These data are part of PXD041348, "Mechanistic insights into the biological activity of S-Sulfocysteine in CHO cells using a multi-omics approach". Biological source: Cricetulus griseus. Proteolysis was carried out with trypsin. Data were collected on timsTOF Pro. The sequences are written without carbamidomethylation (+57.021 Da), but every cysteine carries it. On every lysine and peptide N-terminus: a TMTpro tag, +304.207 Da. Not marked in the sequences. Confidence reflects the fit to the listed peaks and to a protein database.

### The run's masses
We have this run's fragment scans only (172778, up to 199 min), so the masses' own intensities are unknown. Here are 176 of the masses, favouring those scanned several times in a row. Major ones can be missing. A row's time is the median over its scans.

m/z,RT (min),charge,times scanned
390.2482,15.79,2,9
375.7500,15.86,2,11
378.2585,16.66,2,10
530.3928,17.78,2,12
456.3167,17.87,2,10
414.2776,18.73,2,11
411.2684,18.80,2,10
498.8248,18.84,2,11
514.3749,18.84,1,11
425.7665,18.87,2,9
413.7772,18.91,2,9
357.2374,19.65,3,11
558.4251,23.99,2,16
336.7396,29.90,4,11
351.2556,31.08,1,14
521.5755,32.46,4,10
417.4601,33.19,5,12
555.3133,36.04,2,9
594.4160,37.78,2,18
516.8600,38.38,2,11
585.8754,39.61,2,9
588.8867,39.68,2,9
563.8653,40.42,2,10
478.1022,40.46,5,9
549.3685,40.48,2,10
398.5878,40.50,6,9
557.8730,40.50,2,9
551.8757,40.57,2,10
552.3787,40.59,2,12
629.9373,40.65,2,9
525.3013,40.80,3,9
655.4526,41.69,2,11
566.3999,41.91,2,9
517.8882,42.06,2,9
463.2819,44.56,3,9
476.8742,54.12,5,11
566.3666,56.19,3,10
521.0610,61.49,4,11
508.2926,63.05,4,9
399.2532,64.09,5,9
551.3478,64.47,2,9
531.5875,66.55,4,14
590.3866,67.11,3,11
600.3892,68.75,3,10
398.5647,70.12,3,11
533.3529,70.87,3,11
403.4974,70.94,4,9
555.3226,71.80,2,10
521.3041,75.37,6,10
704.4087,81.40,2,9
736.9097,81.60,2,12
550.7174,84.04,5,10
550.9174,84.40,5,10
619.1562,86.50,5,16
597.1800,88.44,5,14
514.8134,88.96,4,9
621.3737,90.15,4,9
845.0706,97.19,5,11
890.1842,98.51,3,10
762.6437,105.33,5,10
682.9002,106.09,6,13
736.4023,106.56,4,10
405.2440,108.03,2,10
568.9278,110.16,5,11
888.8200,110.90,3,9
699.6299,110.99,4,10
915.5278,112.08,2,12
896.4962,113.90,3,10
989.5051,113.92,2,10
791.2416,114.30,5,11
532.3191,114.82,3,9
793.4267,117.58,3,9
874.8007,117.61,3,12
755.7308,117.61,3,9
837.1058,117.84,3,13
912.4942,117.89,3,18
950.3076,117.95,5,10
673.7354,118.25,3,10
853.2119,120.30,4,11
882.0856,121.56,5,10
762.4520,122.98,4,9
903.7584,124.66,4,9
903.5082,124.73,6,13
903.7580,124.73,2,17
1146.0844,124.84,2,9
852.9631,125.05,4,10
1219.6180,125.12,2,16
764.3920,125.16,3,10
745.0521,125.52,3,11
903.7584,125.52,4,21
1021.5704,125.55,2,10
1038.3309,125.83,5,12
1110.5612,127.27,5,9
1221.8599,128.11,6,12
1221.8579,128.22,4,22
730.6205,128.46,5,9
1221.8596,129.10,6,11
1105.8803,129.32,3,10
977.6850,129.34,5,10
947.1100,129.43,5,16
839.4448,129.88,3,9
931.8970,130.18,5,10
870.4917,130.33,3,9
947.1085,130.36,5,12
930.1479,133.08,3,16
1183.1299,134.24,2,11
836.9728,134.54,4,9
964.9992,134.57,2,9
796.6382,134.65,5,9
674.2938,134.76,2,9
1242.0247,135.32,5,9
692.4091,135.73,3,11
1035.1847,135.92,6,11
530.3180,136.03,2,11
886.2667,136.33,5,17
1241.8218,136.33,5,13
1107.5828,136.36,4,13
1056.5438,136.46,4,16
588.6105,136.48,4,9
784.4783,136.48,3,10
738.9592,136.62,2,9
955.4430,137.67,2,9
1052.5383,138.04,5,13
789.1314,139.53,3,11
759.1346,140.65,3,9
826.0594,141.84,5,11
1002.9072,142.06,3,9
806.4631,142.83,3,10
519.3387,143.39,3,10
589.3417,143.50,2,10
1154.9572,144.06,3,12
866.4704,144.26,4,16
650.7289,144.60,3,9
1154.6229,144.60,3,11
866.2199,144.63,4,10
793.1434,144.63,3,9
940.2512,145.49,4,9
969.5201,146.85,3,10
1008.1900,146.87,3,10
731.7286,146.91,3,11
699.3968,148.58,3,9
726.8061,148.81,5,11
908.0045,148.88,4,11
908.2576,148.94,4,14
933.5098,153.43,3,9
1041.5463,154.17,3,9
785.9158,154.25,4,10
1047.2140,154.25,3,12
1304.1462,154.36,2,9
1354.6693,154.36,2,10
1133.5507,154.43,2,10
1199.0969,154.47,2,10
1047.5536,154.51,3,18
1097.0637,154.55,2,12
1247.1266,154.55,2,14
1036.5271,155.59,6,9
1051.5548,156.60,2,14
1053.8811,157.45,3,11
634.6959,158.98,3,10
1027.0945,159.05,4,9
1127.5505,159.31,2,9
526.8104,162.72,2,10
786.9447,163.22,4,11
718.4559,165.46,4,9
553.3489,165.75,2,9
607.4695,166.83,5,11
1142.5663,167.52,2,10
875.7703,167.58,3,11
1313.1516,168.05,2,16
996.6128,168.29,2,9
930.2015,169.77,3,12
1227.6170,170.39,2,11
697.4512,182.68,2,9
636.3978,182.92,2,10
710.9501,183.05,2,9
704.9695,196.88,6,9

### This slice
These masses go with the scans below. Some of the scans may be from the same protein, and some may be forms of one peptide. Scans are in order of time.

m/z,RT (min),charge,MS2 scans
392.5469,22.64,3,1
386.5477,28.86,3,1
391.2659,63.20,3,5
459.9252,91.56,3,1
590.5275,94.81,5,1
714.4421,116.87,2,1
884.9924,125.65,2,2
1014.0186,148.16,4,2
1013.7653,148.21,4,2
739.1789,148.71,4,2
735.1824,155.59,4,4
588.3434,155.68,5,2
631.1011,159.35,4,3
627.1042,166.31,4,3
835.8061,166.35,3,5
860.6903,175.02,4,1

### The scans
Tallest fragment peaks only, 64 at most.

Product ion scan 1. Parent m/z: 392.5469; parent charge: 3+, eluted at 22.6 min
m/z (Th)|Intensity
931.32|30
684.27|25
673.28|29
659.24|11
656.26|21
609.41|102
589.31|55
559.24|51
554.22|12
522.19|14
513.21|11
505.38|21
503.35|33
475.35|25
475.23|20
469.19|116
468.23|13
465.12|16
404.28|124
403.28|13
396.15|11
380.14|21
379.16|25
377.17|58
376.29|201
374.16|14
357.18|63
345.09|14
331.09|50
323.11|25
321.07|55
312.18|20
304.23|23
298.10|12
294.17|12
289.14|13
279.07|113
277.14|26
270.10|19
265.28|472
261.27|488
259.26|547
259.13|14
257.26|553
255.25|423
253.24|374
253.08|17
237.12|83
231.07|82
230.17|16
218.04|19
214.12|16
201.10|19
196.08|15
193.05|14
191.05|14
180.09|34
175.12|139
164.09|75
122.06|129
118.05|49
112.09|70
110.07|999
Peak assignments:
175.12: y1
312.18: y2
559.24: y4
673.28: y5
404.28: b1
503.35: b2
656.26: y5-NH3
376.29: a1
475.35: a2
110.07: immonium H
112.09: immonium R-NH3
Peptide call: VVNSCHR
Estimated probability: 0.95

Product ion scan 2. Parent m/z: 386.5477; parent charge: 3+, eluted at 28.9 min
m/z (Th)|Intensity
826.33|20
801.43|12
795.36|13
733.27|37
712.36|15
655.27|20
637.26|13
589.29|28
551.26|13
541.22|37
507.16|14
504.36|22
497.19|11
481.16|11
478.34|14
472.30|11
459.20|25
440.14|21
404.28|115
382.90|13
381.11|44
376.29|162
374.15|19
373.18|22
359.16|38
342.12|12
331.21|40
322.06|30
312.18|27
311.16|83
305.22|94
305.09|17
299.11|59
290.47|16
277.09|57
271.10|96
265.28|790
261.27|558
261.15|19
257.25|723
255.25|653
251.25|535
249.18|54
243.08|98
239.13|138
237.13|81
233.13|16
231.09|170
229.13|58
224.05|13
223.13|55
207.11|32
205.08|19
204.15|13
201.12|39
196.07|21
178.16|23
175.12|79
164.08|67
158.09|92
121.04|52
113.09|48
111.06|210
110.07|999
Peak assignments: none
Peptide call: no peptide assigned

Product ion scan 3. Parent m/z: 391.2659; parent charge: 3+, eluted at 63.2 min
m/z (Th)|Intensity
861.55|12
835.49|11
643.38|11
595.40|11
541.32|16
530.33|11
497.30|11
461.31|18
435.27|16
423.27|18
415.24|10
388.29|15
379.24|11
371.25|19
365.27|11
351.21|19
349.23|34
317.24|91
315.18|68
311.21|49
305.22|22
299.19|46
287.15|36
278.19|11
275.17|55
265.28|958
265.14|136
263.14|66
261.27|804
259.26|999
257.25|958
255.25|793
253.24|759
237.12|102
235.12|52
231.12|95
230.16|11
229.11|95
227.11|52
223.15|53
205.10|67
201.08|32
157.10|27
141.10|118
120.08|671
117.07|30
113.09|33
Peak assignments: none
Peptide call: no peptide assigned

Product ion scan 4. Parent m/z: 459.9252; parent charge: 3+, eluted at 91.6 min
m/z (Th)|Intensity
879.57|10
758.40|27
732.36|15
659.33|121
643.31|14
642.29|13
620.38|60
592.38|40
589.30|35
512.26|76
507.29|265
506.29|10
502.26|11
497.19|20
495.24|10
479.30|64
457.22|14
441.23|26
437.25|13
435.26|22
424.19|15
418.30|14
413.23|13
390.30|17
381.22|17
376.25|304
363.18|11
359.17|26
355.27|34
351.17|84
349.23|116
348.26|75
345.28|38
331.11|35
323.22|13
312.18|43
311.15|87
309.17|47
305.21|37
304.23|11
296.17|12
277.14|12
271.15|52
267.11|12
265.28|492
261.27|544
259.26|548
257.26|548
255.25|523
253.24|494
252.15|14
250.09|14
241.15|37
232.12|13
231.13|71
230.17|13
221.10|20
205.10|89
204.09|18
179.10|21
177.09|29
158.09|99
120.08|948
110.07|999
Peak assignments:
312.18: y2
441.23: y3
512.26: y4
659.33: y5
758.40: y6
376.25: b1
507.29: b2
620.38: b3
158.09: y1-NH3
424.19: y3-NH3
642.29: y5-NH3
348.26: a1
479.30: a2
592.38: a3
267.11: int EH
110.07: immonium H
120.08: immonium F
305.21: tag ion
Peptide call: AMLVFAEHR
Estimated probability: 0.99

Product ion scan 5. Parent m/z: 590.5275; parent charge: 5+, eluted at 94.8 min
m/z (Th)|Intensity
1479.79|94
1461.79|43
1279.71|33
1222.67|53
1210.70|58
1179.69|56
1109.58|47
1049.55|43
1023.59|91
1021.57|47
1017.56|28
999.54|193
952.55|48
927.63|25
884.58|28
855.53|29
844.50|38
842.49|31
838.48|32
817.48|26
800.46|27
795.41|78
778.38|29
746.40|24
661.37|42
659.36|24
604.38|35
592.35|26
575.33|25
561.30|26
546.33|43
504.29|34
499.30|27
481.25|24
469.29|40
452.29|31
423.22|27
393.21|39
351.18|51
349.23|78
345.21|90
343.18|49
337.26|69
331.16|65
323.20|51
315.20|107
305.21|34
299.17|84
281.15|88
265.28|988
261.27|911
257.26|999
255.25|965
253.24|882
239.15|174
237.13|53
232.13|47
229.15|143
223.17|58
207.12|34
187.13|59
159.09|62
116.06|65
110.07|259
Peak assignments:
561.30: y5
281.15: y5 2+
795.41: y7
1109.58: y10
1222.67: y11
661.37: y12 2+
1479.79: y14
452.29: b1
884.58: b2
1210.70: b5
999.54: b13 2+
778.38: y7-NH3
1461.79: y14-H2O
110.07: immonium H
305.21: tag ion
Peptide call: FKDPNCVGTVLASRPHTLDGR
Estimated probability: 0.90

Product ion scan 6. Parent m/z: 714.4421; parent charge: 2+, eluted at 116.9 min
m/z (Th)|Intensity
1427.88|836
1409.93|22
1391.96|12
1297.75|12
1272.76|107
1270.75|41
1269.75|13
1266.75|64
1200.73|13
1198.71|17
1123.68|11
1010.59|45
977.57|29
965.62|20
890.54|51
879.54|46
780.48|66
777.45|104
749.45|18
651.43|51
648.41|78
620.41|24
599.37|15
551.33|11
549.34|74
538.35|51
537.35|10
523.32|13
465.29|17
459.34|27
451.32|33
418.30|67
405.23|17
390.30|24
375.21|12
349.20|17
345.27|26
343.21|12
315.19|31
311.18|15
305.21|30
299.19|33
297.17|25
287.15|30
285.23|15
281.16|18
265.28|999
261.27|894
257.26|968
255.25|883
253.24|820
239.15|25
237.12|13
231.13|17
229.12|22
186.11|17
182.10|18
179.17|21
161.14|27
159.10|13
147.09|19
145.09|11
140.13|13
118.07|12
Peak assignments:
451.32: y1
538.35: y2
651.43: y3
780.48: y4
879.54: y5
1010.59: y6
418.30: b1
549.34: b2
648.41: b3
777.45: b4
890.54: b5
977.57: b6
390.30: a1
620.41: a3
749.45: a4
1427.88: p
305.21: tag ion
Peptide call: LMVELSK
Estimated probability: 0.90

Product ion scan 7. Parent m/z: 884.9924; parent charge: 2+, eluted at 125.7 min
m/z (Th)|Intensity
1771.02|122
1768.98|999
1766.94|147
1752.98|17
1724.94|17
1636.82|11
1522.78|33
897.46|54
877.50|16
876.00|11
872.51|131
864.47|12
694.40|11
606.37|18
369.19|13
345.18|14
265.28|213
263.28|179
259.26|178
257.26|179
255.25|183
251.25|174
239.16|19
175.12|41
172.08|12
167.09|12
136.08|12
Peak assignments:
175.12: y1
872.51: y8
897.46: b6
876.00: p-H2O 2+
1768.98: p
Peptide call: ASTAFDPSTVLLSR
Estimated probability: 0.60

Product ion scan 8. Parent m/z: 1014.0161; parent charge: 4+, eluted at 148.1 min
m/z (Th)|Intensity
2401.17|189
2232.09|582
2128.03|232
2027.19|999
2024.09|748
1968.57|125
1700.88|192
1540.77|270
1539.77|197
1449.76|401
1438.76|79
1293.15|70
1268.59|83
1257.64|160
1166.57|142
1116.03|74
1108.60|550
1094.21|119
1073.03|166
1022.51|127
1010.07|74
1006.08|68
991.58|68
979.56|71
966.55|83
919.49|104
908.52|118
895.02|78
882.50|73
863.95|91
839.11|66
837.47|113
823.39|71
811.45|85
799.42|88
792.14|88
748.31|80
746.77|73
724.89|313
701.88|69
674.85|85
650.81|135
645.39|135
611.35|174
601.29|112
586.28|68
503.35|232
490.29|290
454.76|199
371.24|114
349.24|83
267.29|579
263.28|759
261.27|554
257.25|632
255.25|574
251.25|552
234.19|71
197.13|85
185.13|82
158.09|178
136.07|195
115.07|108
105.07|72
Peak assignments:
1268.59: y10
1700.88: y11
1116.03: y16 2+
2401.17: y18
1257.64: y19 2+
1293.15: y20 2+
503.35: b2
837.47: b6
908.52: b7
979.56: b8
1108.60: b9
1539.77: b13
158.09: y1-NH3
1540.77: b13 M+1
Peptide call: VVYGGGAAEISCALAVSQEADKCPTLEQYAMR
Estimated probability: 0.90

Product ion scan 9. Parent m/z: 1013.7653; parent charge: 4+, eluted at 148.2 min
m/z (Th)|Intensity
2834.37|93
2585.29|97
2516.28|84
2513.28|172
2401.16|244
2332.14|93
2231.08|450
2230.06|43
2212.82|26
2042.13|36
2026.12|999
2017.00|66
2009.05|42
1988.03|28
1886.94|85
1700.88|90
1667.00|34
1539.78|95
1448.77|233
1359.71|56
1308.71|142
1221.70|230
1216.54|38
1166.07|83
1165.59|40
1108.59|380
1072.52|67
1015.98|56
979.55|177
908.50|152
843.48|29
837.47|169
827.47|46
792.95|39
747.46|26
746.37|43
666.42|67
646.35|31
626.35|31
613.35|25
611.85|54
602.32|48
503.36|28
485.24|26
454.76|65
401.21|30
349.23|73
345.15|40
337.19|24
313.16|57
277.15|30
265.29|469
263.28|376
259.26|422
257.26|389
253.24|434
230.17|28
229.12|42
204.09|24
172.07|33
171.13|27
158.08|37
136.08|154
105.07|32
Peak assignments:
2230.06: y16
2513.28: y19
1072.52: y26 3+
503.36: b2
666.42: b3
837.47: b6
908.50: b7
979.55: b8
1108.59: b9
1221.70: b10
1308.71: b11
1539.78: b13
172.07: int GGG
401.21: int AEIS
136.08: immonium Y
Peptide call: VVYGGGAAEISCALAVSQ[-17.0265]EADKCPTLEQYAM[+15.9949]R
Estimated probability: 0.20
Competing matches: VVYGGGAAEISCALAVSQEADKCPTLEQ[-17.0265]YAM[+15.9949]R 0.15
The fragments leave the site open.

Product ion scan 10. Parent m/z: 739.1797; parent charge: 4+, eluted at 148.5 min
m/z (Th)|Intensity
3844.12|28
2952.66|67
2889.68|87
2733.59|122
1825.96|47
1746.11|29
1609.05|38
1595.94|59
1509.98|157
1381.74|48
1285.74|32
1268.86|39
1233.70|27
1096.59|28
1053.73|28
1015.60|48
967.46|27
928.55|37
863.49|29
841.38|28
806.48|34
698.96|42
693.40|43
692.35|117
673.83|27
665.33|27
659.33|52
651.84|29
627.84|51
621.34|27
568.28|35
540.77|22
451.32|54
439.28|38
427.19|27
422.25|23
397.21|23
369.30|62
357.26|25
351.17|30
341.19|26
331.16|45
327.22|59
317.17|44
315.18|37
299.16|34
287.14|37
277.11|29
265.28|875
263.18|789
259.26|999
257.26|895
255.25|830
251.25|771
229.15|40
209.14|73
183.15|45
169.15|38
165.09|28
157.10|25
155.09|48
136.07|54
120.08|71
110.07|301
Peak assignments:
451.32: y1
1053.73: y4
698.96: y7 2+
1509.98: y8
1609.05: y9
1746.11: y10
692.35: b4
967.46: b6
110.07: immonium H
Peptide call: GTNDM[+15.9949]QLQHVIETLIGKK
Estimated probability: 0.90

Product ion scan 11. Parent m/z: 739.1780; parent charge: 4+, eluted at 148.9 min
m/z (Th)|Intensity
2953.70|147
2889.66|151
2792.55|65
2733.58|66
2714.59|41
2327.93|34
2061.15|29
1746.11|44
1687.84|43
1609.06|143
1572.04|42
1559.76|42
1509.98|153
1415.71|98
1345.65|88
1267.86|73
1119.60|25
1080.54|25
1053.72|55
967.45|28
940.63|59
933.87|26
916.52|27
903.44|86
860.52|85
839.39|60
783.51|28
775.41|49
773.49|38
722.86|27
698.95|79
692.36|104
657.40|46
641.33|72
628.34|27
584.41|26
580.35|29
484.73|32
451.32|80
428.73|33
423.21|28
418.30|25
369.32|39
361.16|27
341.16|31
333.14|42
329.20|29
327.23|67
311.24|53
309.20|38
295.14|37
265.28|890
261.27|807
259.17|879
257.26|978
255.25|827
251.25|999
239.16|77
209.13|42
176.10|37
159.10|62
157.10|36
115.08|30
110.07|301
The same precursor as scan 10 and at about the same time. The peaks in common include that scan's b4, b6, y1, y4, y7 2+, y8, y9 and y10.
Peak assignments:
451.32: y1
940.63: y3
1053.72: y4
1267.86: y6
698.95: y7 2+
1509.98: y8
1609.06: y9
1746.11: y10
692.36: b4
839.39: b5
967.45: b6
1080.54: b7
1345.65: b9
722.86: b10 2+
2953.70: p
110.07: immonium H
Peptide call: GTNDM[+15.9949]QLQHVIETLIGKK
Estimated probability: 0.99

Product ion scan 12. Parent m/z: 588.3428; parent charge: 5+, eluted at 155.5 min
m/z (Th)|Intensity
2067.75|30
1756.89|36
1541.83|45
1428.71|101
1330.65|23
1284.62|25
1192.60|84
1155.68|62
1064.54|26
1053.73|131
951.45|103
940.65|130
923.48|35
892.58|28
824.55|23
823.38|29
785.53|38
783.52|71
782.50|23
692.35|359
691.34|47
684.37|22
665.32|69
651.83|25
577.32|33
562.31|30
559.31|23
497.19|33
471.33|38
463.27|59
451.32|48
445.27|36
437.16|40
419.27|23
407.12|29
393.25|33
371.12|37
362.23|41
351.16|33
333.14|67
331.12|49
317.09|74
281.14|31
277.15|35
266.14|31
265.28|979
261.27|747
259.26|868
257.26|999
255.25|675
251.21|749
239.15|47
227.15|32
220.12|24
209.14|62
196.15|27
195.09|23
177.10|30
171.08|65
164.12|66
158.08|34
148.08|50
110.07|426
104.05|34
Against scan 11, the neutral mass is about 16.01 Da lighter. The peaks in common include that scan's b4, y1, y3 and y4. Moved by the same mass: that scan's b5 to 823.38, b6 to 951.45, b7 to 1064.54.
Peak assignments:
451.32: y1
940.65: y3
1053.73: y4
362.23: b1
463.27: b2
577.32: b3
692.35: b4
823.38: b5
951.45: b6
1064.54: b7
1192.60: b8
665.32: b9 2+
1428.71: b10
1541.83: b11
445.27: b2-H2O
559.31: b3-H2O
331.12: int TND
104.05: immonium M
110.07: immonium H
Peptide call: GTNDMQLQHVIETLIGKK
Estimated probability: 0.99

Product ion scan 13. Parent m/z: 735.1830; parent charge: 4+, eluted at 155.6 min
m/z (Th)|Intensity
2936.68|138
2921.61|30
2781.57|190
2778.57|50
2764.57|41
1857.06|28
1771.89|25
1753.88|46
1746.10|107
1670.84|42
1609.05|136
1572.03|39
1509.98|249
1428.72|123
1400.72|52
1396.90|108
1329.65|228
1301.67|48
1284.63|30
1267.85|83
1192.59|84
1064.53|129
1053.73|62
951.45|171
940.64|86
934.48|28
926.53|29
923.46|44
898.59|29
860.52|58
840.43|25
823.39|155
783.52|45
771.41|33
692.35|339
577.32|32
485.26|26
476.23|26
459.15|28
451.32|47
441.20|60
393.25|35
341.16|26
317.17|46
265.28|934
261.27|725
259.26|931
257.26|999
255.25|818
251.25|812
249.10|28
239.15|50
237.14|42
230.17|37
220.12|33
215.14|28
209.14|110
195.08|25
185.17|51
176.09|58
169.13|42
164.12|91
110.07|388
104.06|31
Same neutral mass as scan 12, at another charge and at about the same time. The peaks in common include that scan's b5, b6, b7, b8, b10, y1, y3 and y4.
Peak assignments:
451.32: y1
940.64: y3
1053.73: y4
1267.85: y6
1396.90: y7
1509.98: y8
1609.05: y9
1746.10: y10
577.32: b3
692.35: b4
823.39: b5
951.45: b6
1064.53: b7
1192.59: b8
1329.65: b9
1428.72: b10
1670.84: b12
1771.89: b13
1753.88: b13-H2O
934.48: b14-NH3 2+
923.46: a6
1400.72: a10
110.07: immonium H
Peptide call: GTNDMQLQHVIETLIGKK
Estimated probability: 0.99

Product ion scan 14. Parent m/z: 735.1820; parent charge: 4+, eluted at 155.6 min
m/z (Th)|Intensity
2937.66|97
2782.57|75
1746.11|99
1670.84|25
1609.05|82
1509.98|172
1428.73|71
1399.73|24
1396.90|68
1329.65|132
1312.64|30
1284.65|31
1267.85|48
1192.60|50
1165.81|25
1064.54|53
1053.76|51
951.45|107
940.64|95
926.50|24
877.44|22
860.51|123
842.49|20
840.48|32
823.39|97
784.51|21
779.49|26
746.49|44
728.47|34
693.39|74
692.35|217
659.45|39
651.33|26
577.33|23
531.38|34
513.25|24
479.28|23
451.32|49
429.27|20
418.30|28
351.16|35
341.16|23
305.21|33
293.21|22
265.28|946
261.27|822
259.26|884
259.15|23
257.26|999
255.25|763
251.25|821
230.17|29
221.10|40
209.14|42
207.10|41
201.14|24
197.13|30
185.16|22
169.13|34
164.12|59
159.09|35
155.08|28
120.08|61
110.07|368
Same precursor as scan 13 and at about the same time. The peaks in common include that scan's b12, y1, y3, y6, y7, y8, y9 and y10.
Peak assignments:
451.32: y1
940.64: y3
1267.85: y6
1396.90: y7
1509.98: y8
1609.05: y9
1746.11: y10
577.33: b3
692.35: b4
823.39: b5
951.45: b6
1064.54: b7
1192.60: b8
1329.65: b9
1428.73: b10
1670.84: b12
746.49: y8-H2O 2+
877.44: b13-H2O 2+
110.07: immonium H
305.21: tag ion
Peptide call: GTNDMQLQHVIETLIGKK
Estimated probability: 0.99

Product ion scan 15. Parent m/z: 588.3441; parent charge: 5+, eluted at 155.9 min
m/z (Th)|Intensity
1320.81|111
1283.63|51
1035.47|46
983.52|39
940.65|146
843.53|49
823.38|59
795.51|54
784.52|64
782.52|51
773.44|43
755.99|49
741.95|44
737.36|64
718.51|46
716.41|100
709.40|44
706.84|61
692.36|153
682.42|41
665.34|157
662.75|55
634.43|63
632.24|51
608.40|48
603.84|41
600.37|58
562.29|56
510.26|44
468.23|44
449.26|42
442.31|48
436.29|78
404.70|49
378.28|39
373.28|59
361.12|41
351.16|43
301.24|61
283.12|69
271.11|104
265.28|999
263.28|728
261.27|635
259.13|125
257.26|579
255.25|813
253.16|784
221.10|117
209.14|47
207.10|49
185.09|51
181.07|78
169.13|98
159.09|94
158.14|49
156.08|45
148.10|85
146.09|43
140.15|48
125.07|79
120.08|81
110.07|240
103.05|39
The same precursor as scan 12 and at about the same time. Recurring here: scan 12's b4, b5, b9 2+ and y3.
Peak assignments:
442.31: y2 2+
940.65: y3
634.43: y6 2+
692.36: b4
823.38: b5
665.34: b9 2+
110.07: immonium H
Peptide call: GTNDMQLQHVIETLIGKK
Estimated probability: 0.90

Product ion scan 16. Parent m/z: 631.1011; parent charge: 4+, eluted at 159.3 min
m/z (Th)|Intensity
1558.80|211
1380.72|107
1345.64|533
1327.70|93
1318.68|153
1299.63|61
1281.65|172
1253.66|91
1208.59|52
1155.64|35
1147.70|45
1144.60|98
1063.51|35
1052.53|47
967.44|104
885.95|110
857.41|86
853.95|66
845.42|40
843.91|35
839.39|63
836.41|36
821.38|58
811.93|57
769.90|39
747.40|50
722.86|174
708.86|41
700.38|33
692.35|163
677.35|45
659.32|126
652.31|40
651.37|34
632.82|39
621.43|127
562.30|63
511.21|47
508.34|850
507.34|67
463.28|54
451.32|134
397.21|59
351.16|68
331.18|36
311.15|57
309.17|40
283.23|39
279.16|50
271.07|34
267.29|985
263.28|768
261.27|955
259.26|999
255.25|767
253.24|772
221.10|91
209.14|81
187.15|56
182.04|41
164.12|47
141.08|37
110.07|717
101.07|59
Against scan 11, the neutral mass is about 432.31 Da lighter. The peaks in common include that scan's b4, b5, b6, b9, b10 2+ and y1.
Peak assignments:
451.32: y1
508.34: y2
621.43: y3
463.28: b2
692.35: b4
839.39: b5
967.44: b6
1208.59: b8
1345.64: b9
722.86: b10 2+
843.91: b12 2+
821.38: b5-H2O
1063.51: b7-NH3
1281.65: b9-CH4SO
1380.72: b10-CH4SO
110.07: immonium H
Peptide call: GTNDM[+15.9949]QLQHVIETLIGK
Estimated probability: 0.99

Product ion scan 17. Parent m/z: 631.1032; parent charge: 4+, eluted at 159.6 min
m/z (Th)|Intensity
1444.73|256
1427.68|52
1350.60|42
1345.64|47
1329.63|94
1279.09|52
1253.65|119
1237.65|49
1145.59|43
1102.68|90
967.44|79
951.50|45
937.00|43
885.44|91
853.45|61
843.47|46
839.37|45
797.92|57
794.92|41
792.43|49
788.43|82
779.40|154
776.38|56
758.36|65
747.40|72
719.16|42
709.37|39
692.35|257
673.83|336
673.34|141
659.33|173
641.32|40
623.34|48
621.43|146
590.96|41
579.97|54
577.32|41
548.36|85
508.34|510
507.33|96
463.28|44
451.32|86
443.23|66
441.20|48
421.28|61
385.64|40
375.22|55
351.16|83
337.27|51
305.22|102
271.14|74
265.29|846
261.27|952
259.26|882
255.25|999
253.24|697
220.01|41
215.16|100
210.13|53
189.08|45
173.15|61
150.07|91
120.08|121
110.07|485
The same precursor as scan 16 and at about the same time. Shared peaks include that scan's b2, b4, b6, b9, y1, y2 and y3.
Peak assignments:
451.32: y1
508.34: y2
621.43: y3
463.28: b2
577.32: b3
692.35: b4
839.37: b5
967.44: b6
1345.64: b9
673.34: b9 2+
1444.73: b10
779.40: b11 2+
1427.68: b10-NH3
885.44: b13-H2O 2+
110.07: immonium H
Peptide call: GTNDM[+15.9949]QLQHVIETLIGK
Estimated probability: 0.99

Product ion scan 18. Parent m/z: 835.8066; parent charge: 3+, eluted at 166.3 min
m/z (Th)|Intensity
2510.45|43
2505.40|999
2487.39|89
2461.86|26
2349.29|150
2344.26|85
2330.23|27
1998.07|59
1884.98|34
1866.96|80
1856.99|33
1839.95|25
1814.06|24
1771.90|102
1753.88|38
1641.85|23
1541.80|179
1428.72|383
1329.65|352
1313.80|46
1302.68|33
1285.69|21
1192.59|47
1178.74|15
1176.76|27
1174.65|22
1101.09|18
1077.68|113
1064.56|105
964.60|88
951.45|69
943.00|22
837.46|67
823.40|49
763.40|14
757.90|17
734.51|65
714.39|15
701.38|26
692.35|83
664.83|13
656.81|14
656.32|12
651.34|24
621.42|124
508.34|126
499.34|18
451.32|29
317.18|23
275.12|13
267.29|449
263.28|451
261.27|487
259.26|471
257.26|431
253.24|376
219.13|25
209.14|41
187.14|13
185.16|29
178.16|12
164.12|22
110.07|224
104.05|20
Against scan 16, this peptide measures about 15.98 Da lighter. The peaks in common include scan 16's b4, y1, y2 and y3. Shifted by that mass: that scan's b6 to 951.45, b8 to 1192.59, b9 to 1329.65.
Peak assignments:
451.32: y1
508.34: y2
621.42: y3
734.51: y4
964.60: y6
1077.68: y7
1176.76: y8
1313.80: y9
1814.06: y13
692.35: b4
823.40: b5
951.45: b6
1192.59: b8
1329.65: b9
1428.72: b10
1541.80: b11
1771.90: b13
1884.98: b14
943.00: b14 2+
1998.07: b15
656.32: b9-H2O 2+
656.81: b9-NH3 2+
1753.88: b13-H2O
1866.96: b14-H2O
1856.99: a14
2505.40: p
104.05: immonium M
110.07: immonium H
Peptide call: GTNDMQLQHVIETLIGK
Estimated probability: 0.99

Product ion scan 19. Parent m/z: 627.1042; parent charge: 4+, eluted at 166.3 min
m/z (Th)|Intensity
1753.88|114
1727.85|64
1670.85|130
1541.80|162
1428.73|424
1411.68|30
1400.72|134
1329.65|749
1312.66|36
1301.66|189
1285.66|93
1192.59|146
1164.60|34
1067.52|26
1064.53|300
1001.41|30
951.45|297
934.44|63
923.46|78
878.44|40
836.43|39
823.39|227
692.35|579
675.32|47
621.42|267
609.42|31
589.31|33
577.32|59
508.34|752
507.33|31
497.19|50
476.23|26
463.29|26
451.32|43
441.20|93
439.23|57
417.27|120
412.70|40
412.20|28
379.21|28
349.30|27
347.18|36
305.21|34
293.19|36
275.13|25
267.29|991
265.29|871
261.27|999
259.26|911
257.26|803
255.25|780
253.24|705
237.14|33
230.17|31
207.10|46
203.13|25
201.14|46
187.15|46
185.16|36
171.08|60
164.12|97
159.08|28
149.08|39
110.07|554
The same neutral mass as scan 18, at another charge and at about the same time. Shared peaks include scan 18's b6, b8, b9, b10, b11, y1, y2 and y3.
Peak assignments:
451.32: y1
508.34: y2
621.42: y3
577.32: b3
692.35: b4
823.39: b5
951.45: b6
1064.53: b7
1192.59: b8
1329.65: b9
1428.73: b10
1541.80: b11
1670.85: b12
675.32: b4-NH3
1411.68: b10-NH3
1753.88: b13-H2O
923.46: a6
1164.60: a8
1301.66: a9
1400.72: a10
110.07: immonium H
305.21: tag ion
Peptide call: GTNDMQLQHVIETLIGK
Estimated probability: 0.99

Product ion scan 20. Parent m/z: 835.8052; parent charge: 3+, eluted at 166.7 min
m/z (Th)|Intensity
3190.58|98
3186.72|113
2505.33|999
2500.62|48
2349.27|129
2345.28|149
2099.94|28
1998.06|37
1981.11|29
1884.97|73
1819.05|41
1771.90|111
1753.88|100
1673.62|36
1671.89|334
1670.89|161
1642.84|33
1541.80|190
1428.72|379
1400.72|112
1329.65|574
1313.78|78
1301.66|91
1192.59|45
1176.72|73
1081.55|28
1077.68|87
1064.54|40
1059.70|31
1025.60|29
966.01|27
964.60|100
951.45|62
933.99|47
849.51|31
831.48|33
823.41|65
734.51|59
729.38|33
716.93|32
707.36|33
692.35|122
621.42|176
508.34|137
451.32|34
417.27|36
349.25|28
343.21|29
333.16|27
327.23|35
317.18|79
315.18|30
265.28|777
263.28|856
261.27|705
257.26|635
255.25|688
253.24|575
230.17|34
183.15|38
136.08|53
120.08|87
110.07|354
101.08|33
The same precursor as scan 18 and at about the same time. The peaks in common include that scan's b14, b15, y1, y2, y3, y4, y6 and y7.
Peak assignments:
451.32: y1
508.34: y2
621.42: y3
734.51: y4
964.60: y6
1077.68: y7
692.35: b4
951.45: b6
1064.54: b7
1192.59: b8
1329.65: b9
1428.72: b10
1541.80: b11
1771.90: b13
1884.97: b14
1998.06: b15
1753.88: b13-H2O
933.99: b14-H2O 2+
1301.66: a9
1400.72: a10
110.07: immonium H
Peptide call: GTNDMQLQHVIETLIGK
Estimated probability: 0.99

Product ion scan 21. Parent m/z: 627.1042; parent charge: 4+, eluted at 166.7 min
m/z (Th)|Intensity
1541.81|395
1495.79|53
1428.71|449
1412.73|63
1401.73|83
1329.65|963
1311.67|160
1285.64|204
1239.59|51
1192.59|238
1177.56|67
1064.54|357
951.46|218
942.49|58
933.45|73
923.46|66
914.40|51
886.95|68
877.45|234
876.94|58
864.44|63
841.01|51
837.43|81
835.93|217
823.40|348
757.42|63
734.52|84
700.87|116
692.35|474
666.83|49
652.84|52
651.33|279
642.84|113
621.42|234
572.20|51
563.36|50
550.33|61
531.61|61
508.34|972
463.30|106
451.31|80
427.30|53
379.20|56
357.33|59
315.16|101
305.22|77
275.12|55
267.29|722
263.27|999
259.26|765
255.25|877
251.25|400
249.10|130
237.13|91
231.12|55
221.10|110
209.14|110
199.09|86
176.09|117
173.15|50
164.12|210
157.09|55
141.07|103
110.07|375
The same precursor as scan 19 and at about the same time. The peaks in common include that scan's b6, b7, b8, b9, b10, b11, y2 and y3.
Peak assignments:
508.34: y2
621.42: y3
692.35: b4
823.40: b5
951.46: b6
1064.54: b7
1192.59: b8
1329.65: b9
1428.71: b10
1541.81: b11
835.93: b12 2+
933.45: b6-H2O
877.45: b13-H2O 2+
923.46: a6
237.13: int HV
110.07: immonium H
Peptide call: GTNDMQLQHVIETLIGK
Estimated probability: 0.99

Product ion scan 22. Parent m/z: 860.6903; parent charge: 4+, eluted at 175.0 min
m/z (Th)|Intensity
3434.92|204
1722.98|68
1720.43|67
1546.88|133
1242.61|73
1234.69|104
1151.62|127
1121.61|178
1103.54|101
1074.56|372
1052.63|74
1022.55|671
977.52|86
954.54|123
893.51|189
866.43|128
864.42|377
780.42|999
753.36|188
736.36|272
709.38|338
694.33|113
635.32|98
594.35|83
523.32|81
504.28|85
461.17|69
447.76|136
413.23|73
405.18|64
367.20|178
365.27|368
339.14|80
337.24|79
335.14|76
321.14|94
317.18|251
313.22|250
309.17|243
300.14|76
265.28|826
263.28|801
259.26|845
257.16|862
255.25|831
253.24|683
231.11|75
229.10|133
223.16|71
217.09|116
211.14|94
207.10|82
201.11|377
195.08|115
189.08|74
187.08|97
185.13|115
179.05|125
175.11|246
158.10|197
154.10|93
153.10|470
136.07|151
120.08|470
Peak assignments:
504.28: y4
635.32: y5
736.36: y6
864.42: y7
1074.56: y9
523.32: b2
709.38: b4
780.42: b5
893.51: b6
1022.55: b7
1121.61: b8
1234.69: b9
257.16: y2-NH3
120.08: immonium F
Peptide call: AFADALEVIPMALSENSGMNPIQTMTEVR
Estimated probability: 0.99

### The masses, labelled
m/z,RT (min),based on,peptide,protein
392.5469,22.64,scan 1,VVNSCHR,Cct5
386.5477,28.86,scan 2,not assigned,-
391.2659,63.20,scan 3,not assigned,-
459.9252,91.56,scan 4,AMLVFAEHR,Lysosomal Pro-X carboxypeptidase (A0A8C2LLI9)
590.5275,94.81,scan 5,FKDPNCVGTVLASRPHTLDGR,Dazap1
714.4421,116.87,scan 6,LMVELSK,Cct5
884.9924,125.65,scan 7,ASTAFDPSTVLLSR (uncertain),"Lysosomal Pro-X carboxypeptidase (A0A8C2LLI9), if the peptide is right"
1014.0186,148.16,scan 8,VVYGGGAAEISCALAVSQEADKCPTLEQYAMR,Cct5
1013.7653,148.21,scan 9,VVYGGGAAEISCALAVSQ[-17.0265]EADKCPTLEQYAM[+15.9949]R (only a guess),"Cct5, if the peptide is right"
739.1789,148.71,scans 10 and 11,GTNDM[+15.9949]QLQHVIETLIGKK,Cct5
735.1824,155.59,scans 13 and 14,GTNDMQLQHVIETLIGKK,Cct5
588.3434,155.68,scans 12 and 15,GTNDMQLQHVIETLIGKK,Cct5
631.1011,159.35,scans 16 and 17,GTNDM[+15.9949]QLQHVIETLIGK,Cct5
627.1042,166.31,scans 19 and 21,GTNDMQLQHVIETLIGK,Cct5
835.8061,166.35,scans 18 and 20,GTNDMQLQHVIETLIGK,Cct5
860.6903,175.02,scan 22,AFADALEVIPMALSENSGMNPIQTMTEVR,Cct5

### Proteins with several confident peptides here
- Scans 1, 6, 8, 10, 11, 12, 13, 14, 15, 16, 17, 18, 19, 20, 21 and 22: 6 peptides of T-complex protein 1 subunit epsilon (Cct5, G3H7K5). These scans cover residues 90-96, 177-183, 418-478 and 497-514 of its 541 residues. Scan 9 may belong here too.